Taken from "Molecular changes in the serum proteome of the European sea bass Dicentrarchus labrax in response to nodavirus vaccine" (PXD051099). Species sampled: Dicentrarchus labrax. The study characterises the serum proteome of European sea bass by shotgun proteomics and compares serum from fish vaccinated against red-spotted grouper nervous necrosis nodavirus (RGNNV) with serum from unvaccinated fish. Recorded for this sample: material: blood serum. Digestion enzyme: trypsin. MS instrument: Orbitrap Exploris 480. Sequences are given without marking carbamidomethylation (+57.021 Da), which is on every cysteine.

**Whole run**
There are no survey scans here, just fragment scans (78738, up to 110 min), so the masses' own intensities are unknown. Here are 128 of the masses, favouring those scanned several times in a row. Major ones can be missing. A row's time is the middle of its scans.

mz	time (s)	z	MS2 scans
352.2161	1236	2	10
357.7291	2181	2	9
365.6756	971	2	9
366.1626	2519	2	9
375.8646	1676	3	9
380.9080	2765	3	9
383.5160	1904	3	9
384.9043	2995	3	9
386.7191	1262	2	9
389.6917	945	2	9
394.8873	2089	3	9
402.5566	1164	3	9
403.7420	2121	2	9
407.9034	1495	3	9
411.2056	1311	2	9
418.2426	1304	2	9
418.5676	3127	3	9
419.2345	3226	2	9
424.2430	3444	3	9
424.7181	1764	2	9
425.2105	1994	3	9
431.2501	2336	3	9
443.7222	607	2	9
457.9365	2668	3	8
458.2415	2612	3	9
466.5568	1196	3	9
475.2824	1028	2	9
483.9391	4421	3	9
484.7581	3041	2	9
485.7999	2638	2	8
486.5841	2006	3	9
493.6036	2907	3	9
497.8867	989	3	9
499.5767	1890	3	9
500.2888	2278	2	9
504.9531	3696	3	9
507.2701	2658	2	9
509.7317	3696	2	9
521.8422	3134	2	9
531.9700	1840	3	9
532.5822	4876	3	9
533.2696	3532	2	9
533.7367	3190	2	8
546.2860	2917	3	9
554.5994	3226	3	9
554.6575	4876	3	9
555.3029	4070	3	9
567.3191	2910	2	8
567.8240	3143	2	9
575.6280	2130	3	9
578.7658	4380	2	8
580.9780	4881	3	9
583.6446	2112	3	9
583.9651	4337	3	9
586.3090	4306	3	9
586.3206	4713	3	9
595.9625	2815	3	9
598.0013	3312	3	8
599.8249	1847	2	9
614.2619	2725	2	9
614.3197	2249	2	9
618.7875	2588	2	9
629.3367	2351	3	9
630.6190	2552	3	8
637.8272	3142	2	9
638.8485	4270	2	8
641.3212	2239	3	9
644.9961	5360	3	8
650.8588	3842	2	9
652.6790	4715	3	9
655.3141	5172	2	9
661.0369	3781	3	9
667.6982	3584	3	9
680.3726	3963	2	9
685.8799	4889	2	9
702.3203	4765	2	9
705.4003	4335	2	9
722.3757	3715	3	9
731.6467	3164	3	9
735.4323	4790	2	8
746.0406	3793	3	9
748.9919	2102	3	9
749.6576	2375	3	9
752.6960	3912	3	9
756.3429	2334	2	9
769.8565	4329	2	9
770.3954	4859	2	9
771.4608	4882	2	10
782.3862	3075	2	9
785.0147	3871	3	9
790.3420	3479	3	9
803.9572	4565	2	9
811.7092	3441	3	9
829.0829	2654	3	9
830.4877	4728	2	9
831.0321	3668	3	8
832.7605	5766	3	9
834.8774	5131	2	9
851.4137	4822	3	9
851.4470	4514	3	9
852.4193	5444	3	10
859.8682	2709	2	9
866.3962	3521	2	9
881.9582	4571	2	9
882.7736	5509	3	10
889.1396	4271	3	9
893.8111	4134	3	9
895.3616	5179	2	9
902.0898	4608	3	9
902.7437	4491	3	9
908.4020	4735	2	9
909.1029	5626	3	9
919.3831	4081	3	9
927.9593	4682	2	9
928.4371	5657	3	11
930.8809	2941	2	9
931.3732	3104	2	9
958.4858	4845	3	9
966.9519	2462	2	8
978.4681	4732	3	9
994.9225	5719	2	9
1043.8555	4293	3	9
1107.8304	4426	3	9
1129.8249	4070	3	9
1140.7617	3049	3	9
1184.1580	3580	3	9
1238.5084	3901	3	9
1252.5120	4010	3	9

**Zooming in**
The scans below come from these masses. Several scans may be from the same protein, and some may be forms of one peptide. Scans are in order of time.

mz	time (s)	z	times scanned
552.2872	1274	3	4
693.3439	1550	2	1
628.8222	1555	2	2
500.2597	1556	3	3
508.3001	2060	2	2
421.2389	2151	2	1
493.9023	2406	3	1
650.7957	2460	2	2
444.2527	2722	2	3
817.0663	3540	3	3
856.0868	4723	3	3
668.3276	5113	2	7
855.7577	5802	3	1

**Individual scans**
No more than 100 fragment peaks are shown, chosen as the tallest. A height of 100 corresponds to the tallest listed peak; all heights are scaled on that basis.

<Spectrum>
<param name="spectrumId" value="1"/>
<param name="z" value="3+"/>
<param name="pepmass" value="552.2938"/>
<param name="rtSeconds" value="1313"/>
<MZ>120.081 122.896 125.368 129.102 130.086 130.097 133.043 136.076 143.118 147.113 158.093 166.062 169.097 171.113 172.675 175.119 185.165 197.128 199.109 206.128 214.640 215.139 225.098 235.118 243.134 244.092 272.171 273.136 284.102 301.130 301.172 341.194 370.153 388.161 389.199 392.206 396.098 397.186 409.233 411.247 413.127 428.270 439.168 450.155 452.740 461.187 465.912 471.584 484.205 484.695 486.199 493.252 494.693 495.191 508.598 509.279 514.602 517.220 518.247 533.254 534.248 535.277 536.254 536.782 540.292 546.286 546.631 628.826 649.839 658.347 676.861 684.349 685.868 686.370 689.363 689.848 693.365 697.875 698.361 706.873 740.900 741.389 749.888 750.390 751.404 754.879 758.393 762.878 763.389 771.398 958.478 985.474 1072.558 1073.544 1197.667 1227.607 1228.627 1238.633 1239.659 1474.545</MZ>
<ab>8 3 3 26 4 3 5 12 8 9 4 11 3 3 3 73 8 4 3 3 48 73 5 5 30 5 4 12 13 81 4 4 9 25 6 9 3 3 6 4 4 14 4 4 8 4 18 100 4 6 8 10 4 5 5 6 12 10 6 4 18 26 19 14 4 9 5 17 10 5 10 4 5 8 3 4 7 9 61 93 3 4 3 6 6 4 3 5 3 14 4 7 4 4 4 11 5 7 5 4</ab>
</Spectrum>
Leading candidate: LEPSRPAPSYEPRR - confident
Source protein: Complement component c3-1 (C3, F8R8R0)
Fragment ions:
136.076 Imm-Y
158.093 y1-NH3+
169.097 internal PA
175.119 y1+
206.128 y3-NH3++
214.640 y3++
215.139 a2+
243.134 b2+
341.194 internal PSR
411.247 y3-NH3+
428.270 y3+
452.740 y7++
471.584 y12+++
514.602 y13+++
536.782 y9++
540.292 y4-NH3+
546.286 p-H2O+++
649.839 y11-NH3++
658.347 y11++
697.875 y12-H2O++
698.361 y12-NH3++
706.873 y12++
751.404 b7+
762.878 y13-NH3++
771.398 y13++
958.478 y8-NH3+
1072.558 y9+
1227.607 b11+

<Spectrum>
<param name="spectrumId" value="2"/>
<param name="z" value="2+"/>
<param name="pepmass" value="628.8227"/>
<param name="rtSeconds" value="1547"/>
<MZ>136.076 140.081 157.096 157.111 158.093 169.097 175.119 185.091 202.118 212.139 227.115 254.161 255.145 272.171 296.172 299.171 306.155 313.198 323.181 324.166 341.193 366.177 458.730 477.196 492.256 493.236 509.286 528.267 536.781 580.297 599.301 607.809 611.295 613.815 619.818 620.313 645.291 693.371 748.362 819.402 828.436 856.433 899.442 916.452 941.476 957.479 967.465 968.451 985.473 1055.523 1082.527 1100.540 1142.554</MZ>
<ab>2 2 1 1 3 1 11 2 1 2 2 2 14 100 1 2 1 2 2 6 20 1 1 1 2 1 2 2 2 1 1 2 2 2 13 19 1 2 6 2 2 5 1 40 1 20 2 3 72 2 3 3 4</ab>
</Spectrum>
Leading candidate: PSRPAPSYEPR - confident
Source protein: Complement component c3-1 (C3, F8R8R0)
Fragment ions:
136.076 Imm-Y
157.096 a2+
158.093 y1-NH3+
169.097 internal PA
175.119 y1+
185.091 b2+
254.161 y2-H2O+
255.145 b5++
272.171 y2+
313.198 a3+
323.181 b3-H2O+
324.166 b3-NH3+
341.193 b3+
458.730 y8++
477.196 internal PSYE
492.256 b5-NH3+
493.236 b9++
509.286 b5+
528.267 y9-NH3++
536.781 y9++
580.297 y10++
619.818 p-H2O++
620.313 p-NH3++
645.291 internal PAPSYE
693.371 b7+
748.362 y6+
819.402 y7+
828.436 a8+
856.433 b8+
916.452 y8+
957.479 a9+
967.465 b9-H2O+
968.451 b9-NH3+
985.473 b9+
1055.523 y9-NH3+
1082.527 b10+
1142.554 y10-NH3+

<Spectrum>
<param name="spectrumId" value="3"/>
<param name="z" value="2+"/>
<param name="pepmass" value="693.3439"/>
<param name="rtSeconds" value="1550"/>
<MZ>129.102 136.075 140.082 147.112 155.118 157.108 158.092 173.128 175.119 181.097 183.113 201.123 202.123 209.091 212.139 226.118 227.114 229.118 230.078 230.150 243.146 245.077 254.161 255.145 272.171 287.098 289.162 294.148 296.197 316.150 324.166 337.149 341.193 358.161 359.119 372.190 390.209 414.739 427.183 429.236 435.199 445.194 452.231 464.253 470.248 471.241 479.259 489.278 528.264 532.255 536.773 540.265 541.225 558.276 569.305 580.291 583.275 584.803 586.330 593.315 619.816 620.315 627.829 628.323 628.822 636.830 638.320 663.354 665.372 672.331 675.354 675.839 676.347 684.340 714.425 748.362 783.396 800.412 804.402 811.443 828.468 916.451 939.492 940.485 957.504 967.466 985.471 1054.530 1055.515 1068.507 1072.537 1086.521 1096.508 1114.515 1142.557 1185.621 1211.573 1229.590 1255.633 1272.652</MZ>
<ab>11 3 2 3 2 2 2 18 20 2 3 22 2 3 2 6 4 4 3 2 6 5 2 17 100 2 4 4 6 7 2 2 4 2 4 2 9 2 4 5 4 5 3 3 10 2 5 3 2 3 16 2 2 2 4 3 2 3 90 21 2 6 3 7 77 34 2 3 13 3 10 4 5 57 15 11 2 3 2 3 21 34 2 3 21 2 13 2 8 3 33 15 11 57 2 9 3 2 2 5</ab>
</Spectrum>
Relative to scan 2, the neutral mass is about 129.04 Da heavier. The peaks in common include that scan's y1+, y2+, y6+, y8+, y9++ and y10++. Moved by the same mass: that scan's b5+ to 638.320 (b6+ here), b8+ to 985.471 (b9+ here), b9+ to 1114.515 (b10+ here), b10+ to 1211.573 (b11+ here).
Leading candidate: EPSRPAPSYEPR - confident
Source protein: Complement component c3-1 (C3, F8R8R0)
Fragment ions:
136.075 Imm-Y
157.108 y1-H2O+
158.092 y1-NH3+
175.119 y1+
209.091 b2-H2O+
254.161 y2-H2O+
255.145 y2-NH3+
272.171 y2+
341.193 internal PSR
452.231 b4-H2O+
528.264 y9-NH3++
536.773 y9++
580.291 y10++
619.816 y11-H2O++
620.315 b6-H2O+
628.822 y11++
638.320 b6+
684.340 p-H2O++
748.362 y6+
804.402 b8-H2O+
916.451 y8+
967.466 b9-H2O+
985.471 b9+
1054.530 y9-H2O+
1055.515 y9-NH3+
1086.521 a10+
1096.508 b10-H2O+
1114.515 b10+
1142.557 y10-NH3+
1211.573 b11+

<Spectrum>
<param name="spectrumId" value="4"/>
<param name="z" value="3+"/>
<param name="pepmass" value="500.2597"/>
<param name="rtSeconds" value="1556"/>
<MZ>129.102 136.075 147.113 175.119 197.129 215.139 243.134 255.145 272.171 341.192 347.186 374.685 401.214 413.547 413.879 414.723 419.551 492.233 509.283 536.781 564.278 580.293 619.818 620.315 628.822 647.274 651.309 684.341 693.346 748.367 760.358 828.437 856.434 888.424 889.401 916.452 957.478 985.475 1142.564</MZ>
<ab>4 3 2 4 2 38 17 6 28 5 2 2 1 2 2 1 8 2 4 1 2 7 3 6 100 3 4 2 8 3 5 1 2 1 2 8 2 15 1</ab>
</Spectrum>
Against scan 3, this peptide measures about 113.08 Da heavier. Recurring here: scan 3's y1+, y2+, y6+, y8+, y9++, y10++ and y11++.
Leading candidate: LEPSRPAPSYEPR - confident
Source protein: Complement component c3-1 (C3, F8R8R0)
Fragment ions:
136.075 Imm-Y
175.119 y1+
215.139 a2+
243.134 b2+
255.145 y2-NH3+
272.171 y2+
341.192 internal PSR
374.685 y6++
401.214 y3+
419.551 y11+++
509.283 internal PSRPA
536.781 y9++
564.278 y4+
580.293 y10++
619.818 y11-H2O++
620.315 y11-NH3++
628.822 y11++
651.309 y5+
684.341 y12-H2O++
693.346 y12++
748.367 y6+
916.452 y8+
1142.564 y10-NH3+

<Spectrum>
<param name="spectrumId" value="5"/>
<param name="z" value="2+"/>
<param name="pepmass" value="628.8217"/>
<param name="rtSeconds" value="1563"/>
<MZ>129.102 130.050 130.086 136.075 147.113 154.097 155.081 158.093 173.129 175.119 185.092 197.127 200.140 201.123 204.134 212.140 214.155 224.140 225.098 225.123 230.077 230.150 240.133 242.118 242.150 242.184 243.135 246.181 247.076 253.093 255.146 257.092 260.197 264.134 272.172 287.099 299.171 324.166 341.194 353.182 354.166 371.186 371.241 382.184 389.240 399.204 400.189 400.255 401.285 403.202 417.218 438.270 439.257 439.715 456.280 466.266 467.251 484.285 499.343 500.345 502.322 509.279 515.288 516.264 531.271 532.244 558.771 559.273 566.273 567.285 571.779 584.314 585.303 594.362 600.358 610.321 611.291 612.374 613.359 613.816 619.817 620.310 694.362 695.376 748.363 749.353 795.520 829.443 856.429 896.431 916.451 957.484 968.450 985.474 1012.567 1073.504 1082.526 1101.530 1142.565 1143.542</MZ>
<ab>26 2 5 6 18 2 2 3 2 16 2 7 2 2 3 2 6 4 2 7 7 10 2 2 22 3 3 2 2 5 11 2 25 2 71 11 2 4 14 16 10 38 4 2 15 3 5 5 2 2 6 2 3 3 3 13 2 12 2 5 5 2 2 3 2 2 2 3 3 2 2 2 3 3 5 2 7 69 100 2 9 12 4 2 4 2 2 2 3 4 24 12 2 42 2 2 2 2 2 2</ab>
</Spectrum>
The same precursor as scan 2 and at about the same time. Shared peaks include scan 2's b5++, b8+, b9+, b10+, y1+, y2+, y6+ and y8+.
Leading candidate: PSRPAPSYEPR - confident
Source protein: Complement component c3-1 (C3, F8R8R0)
Fragment ions:
136.075 Imm-Y
158.093 y1-NH3+
175.119 y1+
185.092 b2+
255.146 b5++
272.172 y2+
324.166 b3-NH3+
341.194 b3+
353.182 internal PAPS
509.279 b5+
571.779 y10-NH3++
619.817 p-H2O++
620.310 p-NH3++
748.363 y6+
856.429 b8+
916.451 y8+
957.484 a9+
968.450 b9-NH3+
985.474 b9+
1082.526 b10+
1142.565 y10-NH3+

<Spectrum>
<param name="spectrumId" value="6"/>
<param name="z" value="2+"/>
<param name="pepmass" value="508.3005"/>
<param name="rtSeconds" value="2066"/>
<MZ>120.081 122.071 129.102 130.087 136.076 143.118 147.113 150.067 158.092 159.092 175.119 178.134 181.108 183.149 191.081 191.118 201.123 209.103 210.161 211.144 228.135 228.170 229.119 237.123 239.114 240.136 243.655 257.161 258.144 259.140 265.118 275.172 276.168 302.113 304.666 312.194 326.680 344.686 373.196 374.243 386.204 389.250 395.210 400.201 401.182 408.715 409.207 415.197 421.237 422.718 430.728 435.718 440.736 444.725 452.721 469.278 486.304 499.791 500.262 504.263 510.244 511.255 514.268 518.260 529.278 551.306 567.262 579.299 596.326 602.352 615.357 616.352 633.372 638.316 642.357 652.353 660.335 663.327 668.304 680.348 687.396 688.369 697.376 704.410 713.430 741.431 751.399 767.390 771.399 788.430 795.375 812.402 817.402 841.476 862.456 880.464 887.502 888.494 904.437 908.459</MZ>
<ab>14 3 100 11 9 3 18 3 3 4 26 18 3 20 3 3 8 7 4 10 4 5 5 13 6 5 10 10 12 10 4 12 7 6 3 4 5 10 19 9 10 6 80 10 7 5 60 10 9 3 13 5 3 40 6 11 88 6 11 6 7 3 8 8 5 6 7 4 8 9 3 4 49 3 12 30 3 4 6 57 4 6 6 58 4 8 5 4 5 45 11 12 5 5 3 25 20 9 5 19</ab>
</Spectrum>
Leading candidate: KVWDIVQK - confident
Source protein: Complement component c3-1 (C3, F8R8R0)
Fragment ions:
129.102 y1-H2O+
130.087 y1-NH3+
147.113 y1+
159.092 Imm-W
210.161 b2-H2O+
211.144 b2-NH3+
228.170 b2+
257.161 y2-H2O+
258.144 y2-NH3+
275.172 y2+
374.243 y3+
386.204 y6-NH3++
499.791 p-NH3++
529.278 b4+
602.352 y5+
642.357 b5+
741.431 b6+
771.399 y6-NH3+
788.430 y6+
887.502 y7+

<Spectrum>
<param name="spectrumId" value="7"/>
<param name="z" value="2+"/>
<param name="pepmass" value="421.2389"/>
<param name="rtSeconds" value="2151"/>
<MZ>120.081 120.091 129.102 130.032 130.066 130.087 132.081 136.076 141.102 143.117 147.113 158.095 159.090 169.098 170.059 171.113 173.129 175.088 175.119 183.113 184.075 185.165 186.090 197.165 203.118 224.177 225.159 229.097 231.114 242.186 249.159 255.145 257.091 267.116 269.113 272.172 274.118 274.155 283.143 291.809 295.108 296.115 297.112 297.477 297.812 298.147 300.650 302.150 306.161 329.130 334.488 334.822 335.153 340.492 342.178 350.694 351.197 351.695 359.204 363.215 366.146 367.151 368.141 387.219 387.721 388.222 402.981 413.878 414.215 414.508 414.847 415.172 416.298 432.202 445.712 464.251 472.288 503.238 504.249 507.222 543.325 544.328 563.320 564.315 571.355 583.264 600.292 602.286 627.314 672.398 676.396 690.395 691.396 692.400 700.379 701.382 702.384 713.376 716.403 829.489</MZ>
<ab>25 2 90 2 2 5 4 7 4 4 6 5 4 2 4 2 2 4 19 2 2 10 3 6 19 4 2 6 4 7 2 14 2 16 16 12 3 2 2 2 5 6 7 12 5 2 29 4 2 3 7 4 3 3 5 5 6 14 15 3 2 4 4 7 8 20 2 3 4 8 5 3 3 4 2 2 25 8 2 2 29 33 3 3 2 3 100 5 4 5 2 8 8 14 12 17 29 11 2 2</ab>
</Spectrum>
Leading candidate: KLPACPR - confident
Source protein: Complement component c3-1 (C3, F8R8R0)
Fragment ions:
175.119 y1+
224.177 b2-H2O+
225.159 b2-NH3+
242.186 b2+
255.145 y2-NH3+
272.172 y2+
300.650 y5++
329.130 internal PAC
415.172 y3-NH3+
432.202 y3+
503.238 y4+
583.264 y5-NH3+
600.292 y5+
713.376 y6+

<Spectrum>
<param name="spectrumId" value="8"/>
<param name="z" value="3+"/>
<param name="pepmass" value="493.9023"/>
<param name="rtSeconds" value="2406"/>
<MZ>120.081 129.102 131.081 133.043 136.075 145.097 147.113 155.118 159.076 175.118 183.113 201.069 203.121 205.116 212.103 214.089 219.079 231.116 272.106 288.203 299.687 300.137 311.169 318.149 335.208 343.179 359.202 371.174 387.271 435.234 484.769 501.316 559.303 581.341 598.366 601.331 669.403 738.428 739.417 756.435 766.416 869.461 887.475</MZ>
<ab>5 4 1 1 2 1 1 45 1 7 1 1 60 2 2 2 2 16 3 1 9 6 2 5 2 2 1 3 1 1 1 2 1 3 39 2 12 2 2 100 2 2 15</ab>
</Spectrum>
Leading candidate: DSCMGSLKLEPSR - tentative
Source protein: Complement component c3-1 (C3, F8R8R0), if the peptide is right
Fragment ions:
133.043 Imm-C(cam)
175.118 y1+
359.202 y3+
559.303 y10++
601.331 y5+

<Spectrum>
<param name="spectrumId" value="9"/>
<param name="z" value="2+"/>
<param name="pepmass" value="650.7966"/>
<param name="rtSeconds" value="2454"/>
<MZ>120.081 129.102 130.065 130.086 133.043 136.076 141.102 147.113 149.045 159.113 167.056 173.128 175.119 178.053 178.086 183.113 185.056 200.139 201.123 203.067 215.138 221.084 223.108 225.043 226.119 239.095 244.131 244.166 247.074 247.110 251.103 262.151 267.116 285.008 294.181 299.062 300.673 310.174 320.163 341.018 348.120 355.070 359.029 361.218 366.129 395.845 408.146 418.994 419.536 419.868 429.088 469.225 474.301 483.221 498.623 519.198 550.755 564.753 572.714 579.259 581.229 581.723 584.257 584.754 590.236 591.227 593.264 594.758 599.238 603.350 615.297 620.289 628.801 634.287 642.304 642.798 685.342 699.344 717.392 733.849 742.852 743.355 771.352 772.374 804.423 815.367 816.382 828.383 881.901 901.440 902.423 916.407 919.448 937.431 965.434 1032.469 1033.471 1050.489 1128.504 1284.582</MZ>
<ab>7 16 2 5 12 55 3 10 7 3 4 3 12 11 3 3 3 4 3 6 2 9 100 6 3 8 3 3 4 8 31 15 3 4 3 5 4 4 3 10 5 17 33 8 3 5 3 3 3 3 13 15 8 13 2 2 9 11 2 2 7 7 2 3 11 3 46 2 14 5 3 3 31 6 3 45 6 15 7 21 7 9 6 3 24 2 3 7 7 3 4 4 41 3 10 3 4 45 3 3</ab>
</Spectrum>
Leading candidate: SYMDSNEIVSR - confident
Source protein: Complement component c3-1 (C3, F8R8R0)
Fragment ions:
136.076 Imm-Y
175.119 y1+
223.108 a2+
251.103 b2+
262.151 y2+
361.218 y3+
474.301 y4+
603.350 y5+
717.392 y6+
804.423 y7+
901.440 y8-H2O+
902.423 y8-NH3+
919.448 y8+
1032.469 y9-H2O+
1033.471 y9-NH3+
1050.489 y9+

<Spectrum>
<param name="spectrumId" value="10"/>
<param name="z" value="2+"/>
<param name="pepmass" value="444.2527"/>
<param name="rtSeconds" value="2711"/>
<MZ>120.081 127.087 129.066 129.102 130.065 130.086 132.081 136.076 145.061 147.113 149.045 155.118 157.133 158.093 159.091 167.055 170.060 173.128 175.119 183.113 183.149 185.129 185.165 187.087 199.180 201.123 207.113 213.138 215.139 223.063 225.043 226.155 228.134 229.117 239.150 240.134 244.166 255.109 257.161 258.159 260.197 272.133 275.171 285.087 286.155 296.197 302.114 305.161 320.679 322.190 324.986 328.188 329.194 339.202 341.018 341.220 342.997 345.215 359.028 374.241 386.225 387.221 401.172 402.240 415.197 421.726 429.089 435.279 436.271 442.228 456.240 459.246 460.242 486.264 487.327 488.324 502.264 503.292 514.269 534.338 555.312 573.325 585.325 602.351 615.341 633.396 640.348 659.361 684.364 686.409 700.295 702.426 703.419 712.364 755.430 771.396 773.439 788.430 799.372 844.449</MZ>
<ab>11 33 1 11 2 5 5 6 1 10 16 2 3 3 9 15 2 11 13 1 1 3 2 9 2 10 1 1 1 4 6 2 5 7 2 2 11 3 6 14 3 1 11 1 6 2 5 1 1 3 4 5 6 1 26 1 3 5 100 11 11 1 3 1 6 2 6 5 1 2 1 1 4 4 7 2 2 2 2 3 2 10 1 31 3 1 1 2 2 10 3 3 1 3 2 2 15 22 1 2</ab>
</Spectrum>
Relative to scan 6, this peptide measures about 128.10 Da lighter. Shared peaks include that scan's y1+, y2+, y3+, y5+ and y6+. Shifted by that mass: that scan's b5+ to 514.269 (b4+ here).
Leading candidate: VWDIVQK - confident
Source protein: Complement component c3-1 (C3, F8R8R0)
Fragment ions:
129.102 y1-H2O+
130.086 y1-NH3+
147.113 y1+
159.091 Imm-W
244.166 y4++
257.161 y2-H2O+
258.159 a2+
275.171 y2+
286.155 b2+
328.188 internal DIV
341.220 internal IVQ
374.241 y3+
415.197 internal WDI
487.327 y4+
514.269 b4+
585.325 y5-NH3+
602.351 y5+
771.396 y6-NH3+
788.430 y6+

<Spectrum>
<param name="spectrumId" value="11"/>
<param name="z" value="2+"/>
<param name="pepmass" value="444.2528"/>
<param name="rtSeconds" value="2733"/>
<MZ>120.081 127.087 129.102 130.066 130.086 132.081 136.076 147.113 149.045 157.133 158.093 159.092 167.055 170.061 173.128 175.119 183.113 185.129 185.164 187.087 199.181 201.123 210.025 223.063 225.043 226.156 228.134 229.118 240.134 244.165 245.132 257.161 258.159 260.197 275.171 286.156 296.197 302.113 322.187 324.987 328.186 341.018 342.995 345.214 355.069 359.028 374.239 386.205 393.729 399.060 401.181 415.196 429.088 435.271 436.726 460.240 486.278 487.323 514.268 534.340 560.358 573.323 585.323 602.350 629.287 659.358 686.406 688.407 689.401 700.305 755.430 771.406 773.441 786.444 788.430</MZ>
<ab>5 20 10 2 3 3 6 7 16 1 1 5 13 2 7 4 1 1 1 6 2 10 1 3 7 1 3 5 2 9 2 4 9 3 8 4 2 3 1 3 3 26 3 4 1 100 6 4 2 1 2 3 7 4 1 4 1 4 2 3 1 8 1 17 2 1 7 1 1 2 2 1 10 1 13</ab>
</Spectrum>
The same precursor as scan 10 and at about the same time. Recurring here: scan 10's b4+, y1+, y2+, y3+, y4+, y4++, y5+ and y6+.
Leading candidate: VWDIVQK - confident
Source protein: Complement component c3-1 (C3, F8R8R0)
Fragment ions:
129.102 y1-H2O+
130.086 y1-NH3+
147.113 y1+
159.092 Imm-W
244.165 y4++
257.161 y2-H2O+
258.159 a2+
275.171 y2+
286.156 b2+
328.186 internal DIV
374.239 y3+
386.205 y6-NH3++
401.181 b3+
415.196 internal WDI
487.323 y4+
514.268 b4+
585.323 y5-NH3+
602.350 y5+
771.406 y6-NH3+
788.430 y6+

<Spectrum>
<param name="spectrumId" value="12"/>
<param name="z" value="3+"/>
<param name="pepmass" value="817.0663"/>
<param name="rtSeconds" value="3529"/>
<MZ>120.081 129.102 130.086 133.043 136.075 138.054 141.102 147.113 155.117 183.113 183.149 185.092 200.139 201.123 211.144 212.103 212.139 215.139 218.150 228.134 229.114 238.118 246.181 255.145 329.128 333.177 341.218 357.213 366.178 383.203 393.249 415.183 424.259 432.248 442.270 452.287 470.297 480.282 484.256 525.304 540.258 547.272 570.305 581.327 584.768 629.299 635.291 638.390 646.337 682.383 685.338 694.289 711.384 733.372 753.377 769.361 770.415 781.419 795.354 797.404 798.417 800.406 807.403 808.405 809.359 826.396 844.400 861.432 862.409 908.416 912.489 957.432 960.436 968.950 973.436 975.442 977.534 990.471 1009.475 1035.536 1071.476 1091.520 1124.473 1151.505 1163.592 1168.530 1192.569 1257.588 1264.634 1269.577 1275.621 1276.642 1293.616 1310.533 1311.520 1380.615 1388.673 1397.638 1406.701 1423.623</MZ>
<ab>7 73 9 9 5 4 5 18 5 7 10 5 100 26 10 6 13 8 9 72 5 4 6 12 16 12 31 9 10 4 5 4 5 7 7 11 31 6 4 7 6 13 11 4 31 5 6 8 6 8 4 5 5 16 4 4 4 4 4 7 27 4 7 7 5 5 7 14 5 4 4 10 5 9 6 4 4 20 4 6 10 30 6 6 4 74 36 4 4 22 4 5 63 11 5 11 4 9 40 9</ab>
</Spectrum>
Leading candidate: DIKLPACPRQ[Deamidated]TPNCDTTSFVK - fairly confident
Source protein: Complement component c3-1 (C3, F8R8R0)
Fragment ions:
120.081 Imm-F
129.102 y1-H2O+
130.086 y1-NH3+
133.043 Imm-C(cam)
147.113 y1+
201.123 a2+
246.181 y2+
329.128 internal PAC
333.177 y6-NH3++
357.213 b3+
383.203 internal PRQ[Deamidated]
393.249 y3+
452.287 b4-H2O+
470.297 b4+
480.282 y4+
581.327 y5+
584.768 y10++
635.291 y11++
638.390 b6+
682.383 y6+
797.404 y7+
798.417 b7+
826.396 y14++
957.432 y8+
1071.476 y9+
1151.505 y10-NH3+
1163.592 b10-NH3+
1168.530 y10+
1264.634 b11-NH3+
1269.577 y11+
1380.615 y12-H2O+

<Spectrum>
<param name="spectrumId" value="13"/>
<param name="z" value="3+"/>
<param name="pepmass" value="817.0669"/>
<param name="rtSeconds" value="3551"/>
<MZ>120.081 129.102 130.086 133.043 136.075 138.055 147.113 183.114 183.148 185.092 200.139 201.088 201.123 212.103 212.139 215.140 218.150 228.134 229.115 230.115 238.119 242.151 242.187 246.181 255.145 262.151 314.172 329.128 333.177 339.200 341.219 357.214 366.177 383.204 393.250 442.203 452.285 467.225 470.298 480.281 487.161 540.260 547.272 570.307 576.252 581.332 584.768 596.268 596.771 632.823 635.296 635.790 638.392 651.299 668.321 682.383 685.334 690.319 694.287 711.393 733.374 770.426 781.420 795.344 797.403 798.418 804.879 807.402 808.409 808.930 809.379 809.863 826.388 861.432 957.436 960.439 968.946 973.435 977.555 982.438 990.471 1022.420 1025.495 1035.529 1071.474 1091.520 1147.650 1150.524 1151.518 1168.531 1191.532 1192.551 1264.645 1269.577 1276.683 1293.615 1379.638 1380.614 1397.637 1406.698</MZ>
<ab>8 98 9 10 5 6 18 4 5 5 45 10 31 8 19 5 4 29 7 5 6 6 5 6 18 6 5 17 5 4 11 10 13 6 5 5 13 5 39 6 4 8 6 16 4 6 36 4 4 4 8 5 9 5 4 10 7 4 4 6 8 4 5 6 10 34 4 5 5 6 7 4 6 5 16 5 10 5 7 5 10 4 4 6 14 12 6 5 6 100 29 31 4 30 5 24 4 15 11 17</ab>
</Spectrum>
The same precursor as scan 12 and at about the same time. A modification may sit on another residue here, which would move the fragments between the two sites. Recurring here: that scan's y7+, y8+, y9+, y10+, y10++, y11+, y11++ and y14++.
Leading candidate: DIKLPACPR[Deamidated]QTPNCDTTSFVK - fairly confident
Source protein: Complement component c3-1 (C3, F8R8R0)
Fragment ions:
120.081 Imm-F
129.102 y1-H2O+
130.086 y1-NH3+
133.043 Imm-C(cam)
147.113 y1+
201.123 a2+
212.103 internal PN
229.115 b2+
230.115 internal QT
242.187 internal IK
246.181 y2+
255.145 internal PR[Deamidated]
329.128 internal PAC
333.177 y6-NH3++
339.200 b3-H2O+
357.214 b3+
383.204 internal PR[Deamidated]Q
393.250 y3+
452.285 b4-H2O+
470.298 b4+
480.281 y4+
487.161 internal PNCD
576.252 y10-NH3++
581.332 y5+
584.768 y10++
632.823 b11-NH3++
635.296 y11++
638.392 b6+
682.383 y6+
690.319 y12-H2O++
770.426 a7+
797.403 y7+
798.418 b7+
826.388 y14++
957.436 y8+
1035.529 b9-NH3+
1071.474 y9+
1150.524 y10-H2O+
1151.518 y10-NH3+
1168.531 y10+
1264.645 b11-NH3+
1269.577 y11+
1379.638 y12-H2O+
1380.614 y12-NH3+
1397.637 y12+

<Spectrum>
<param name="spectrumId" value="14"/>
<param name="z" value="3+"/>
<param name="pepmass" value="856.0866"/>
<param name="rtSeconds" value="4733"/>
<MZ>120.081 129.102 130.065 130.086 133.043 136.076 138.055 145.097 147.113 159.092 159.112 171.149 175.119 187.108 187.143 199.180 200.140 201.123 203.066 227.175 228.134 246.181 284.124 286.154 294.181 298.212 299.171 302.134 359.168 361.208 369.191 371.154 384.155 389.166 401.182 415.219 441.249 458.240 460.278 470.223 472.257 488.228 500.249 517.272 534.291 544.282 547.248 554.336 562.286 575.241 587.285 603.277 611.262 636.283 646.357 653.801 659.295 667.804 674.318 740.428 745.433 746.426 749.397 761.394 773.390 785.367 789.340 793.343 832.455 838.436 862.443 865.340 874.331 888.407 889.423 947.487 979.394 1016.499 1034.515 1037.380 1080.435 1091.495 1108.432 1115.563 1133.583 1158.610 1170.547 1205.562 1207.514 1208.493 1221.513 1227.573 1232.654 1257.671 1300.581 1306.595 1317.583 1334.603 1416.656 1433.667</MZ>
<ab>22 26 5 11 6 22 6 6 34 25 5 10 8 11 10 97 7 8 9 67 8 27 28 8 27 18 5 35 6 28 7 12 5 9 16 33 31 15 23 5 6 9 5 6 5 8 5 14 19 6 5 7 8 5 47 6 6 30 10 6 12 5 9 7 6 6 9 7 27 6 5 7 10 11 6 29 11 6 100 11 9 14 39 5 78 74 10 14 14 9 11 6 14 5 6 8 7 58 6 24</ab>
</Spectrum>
Leading candidate: ILAYYHTNN[Deamidated]NEVVSDSVWVDVK - tentative; ILAYYHTN[Deamidated]NNEVVSDSVWVDVK - doubtful; ILAYYHTNNN[Deamidated]EVVSDSVWVDVK - doubtful
Source protein: Complement component c3-1 (C3, F8R8R0)
Fragment ions under the best match:
129.102 y1-H2O+
130.086 y1-NH3+
136.076 Imm-Y
147.113 y1+
159.092 Imm-W
159.112 internal VS-CO
187.108 internal VS
199.180 a2+
203.066 internal SD
227.175 b2+
246.181 y2+
284.124 internal VSD-H2O
286.154 internal VW
298.212 b3+
302.134 internal VSD
361.208 y3+
389.166 internal VSDS
401.182 internal WVD
415.219 internal EVVS
460.278 y4+
472.257 internal SVWV
500.249 internal VWVD
603.277 b10++
646.357 y5+
659.295 b11-NH3++
667.804 b11++
745.433 y6+
761.394 b6+
832.455 y7+
862.443 b7+
947.487 y8+
1016.499 y9-H2O+
1034.515 y9+
1115.563 y10-H2O+
1133.583 y10+
1170.547 y20++
1205.562 b10+
1232.654 y11+
1317.583 b11-NH3+
1334.603 b11+
1416.656 b12-NH3+
1433.667 b12+

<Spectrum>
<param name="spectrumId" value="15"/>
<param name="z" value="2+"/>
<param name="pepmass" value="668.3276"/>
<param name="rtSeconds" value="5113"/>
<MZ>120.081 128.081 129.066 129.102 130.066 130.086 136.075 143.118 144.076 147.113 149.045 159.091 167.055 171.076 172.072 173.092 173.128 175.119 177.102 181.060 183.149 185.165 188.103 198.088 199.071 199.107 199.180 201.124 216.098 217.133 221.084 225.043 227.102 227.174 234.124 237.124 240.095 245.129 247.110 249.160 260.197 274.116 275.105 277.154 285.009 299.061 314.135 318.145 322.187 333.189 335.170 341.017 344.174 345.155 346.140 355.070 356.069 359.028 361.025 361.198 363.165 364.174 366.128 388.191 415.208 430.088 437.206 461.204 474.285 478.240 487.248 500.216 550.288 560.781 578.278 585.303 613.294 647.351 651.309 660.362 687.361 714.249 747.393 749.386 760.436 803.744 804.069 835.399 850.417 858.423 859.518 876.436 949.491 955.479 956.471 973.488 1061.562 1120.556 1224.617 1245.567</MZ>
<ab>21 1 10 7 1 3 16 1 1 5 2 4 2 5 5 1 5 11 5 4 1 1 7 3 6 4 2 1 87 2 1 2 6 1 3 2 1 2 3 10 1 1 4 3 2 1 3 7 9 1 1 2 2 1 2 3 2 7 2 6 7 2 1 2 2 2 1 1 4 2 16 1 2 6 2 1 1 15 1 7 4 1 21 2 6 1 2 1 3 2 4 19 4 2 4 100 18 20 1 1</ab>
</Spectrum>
Leading candidate: TNFPESWLWR - confident
Source protein: Complement component c3-1 (C3, F8R8R0)
Fragment ions:
120.081 Imm-F
159.091 Imm-W
175.119 y1+
188.103 a2+
198.088 b2-H2O+
199.071 b2-NH3+
199.107 internal PE-CO
216.098 b2+
217.133 internal FP-CO
227.102 internal PE
245.129 internal FP
274.116 internal SW
314.135 internal PES
335.170 a3+
344.174 y2-NH3+
345.155 b3-H2O+
346.140 b3-NH3+
361.198 y2+
363.165 b3+
461.204 internal FPES
474.285 y3+
478.240 y7-H2O++
487.248 y7++
500.216 internal PESW
560.781 y8++
613.294 internal PESWL
660.362 y4+
747.393 y5+
858.423 y6-H2O+
876.436 y6+
955.479 y7-H2O+
956.471 y7-NH3+
973.488 y7+
1120.556 y8+

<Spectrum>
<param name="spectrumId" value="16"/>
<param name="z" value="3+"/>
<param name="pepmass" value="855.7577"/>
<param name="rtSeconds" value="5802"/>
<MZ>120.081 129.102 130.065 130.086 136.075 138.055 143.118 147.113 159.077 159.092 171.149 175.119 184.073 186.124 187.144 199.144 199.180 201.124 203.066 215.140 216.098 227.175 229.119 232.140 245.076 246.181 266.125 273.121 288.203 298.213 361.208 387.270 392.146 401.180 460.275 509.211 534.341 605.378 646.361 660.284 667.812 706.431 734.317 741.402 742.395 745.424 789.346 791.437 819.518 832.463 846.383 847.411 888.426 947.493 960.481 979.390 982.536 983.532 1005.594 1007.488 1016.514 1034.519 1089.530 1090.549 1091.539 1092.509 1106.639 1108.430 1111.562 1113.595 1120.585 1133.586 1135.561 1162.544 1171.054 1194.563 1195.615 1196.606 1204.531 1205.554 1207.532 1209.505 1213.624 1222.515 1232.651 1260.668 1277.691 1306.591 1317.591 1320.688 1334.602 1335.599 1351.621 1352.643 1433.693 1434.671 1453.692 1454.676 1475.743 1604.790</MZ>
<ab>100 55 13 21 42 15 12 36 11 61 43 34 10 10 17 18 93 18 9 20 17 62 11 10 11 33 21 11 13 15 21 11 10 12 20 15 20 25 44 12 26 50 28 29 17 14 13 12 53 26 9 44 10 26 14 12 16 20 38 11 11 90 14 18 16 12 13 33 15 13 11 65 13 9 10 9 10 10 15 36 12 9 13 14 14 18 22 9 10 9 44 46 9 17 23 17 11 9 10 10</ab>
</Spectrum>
Leading candidate: ILAYYHTNNNEVVSDSVWVDVK - confident
Source protein: Complement component c3-1 (C3, F8R8R0)
Fragment ions:
129.102 y1-H2O+
130.086 y1-NH3+
136.075 Imm-Y
147.113 y1+
159.092 Imm-W
199.180 a2+
227.175 b2+
246.181 y2+
298.213 b3+
361.208 y3+
401.180 internal WVD
460.275 y4+
646.361 y5+
745.424 y6+
832.463 y7+
947.493 y8+
1016.514 y9-H2O+
1034.519 y9+
1090.549 b9+
1133.586 y10+
1232.651 y11+
1475.743 y13+
Probably mixed in: LRDIENLQETFDEIIDEDEVK (3+, m/z 855.08): y6+ 734.317, y7+ 847.411, b8+ 982.536, y9+ 1089.530, y11+ 1351.621

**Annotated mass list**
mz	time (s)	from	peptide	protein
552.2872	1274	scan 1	LEPSRPAPSYEPRR	Complement component c3-1 (F8R8R0)
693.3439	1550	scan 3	EPSRPAPSYEPR	Complement component c3-1 (F8R8R0)
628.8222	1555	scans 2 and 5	PSRPAPSYEPR	Complement component c3-1 (F8R8R0)
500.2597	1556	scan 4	LEPSRPAPSYEPR	Complement component c3-1 (F8R8R0)
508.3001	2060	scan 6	KVWDIVQK	Complement component c3-1 (F8R8R0)
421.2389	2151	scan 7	KLPACPR	Complement component c3-1 (F8R8R0)
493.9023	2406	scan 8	DSCMGSLKLEPSR (only a guess)	Complement component c3-1 (F8R8R0), if the peptide is right
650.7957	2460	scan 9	SYMDSNEIVSR	Complement component c3-1 (F8R8R0)
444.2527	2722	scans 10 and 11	VWDIVQK	Complement component c3-1 (F8R8R0)
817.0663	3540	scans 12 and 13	DIKLPACPR[Deamidated]QTPNCDTTSFVK	Complement component c3-1 (F8R8R0)
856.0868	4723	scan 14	ILAYYHTNN[Deamidated]NEVVSDSVWVDVK (site uncertain)	Complement component c3-1 (F8R8R0)
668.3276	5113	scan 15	TNFPESWLWR	Complement component c3-1 (F8R8R0)
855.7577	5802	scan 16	ILAYYHTNNNEVVSDSVWVDVK	Complement component c3-1 (F8R8R0)

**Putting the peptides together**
- Scans 1, 2, 3, 4, 5, 6, 7, 9, 10, 11, 12, 13, 14, 15 and 16: 11 peptides of Complement component c3-1 (C3, F8R8R0). These scans cover residues 526-547, 556-569, 606-613 and 741-782 of its 1653 residues. Scan 8 may belong here too.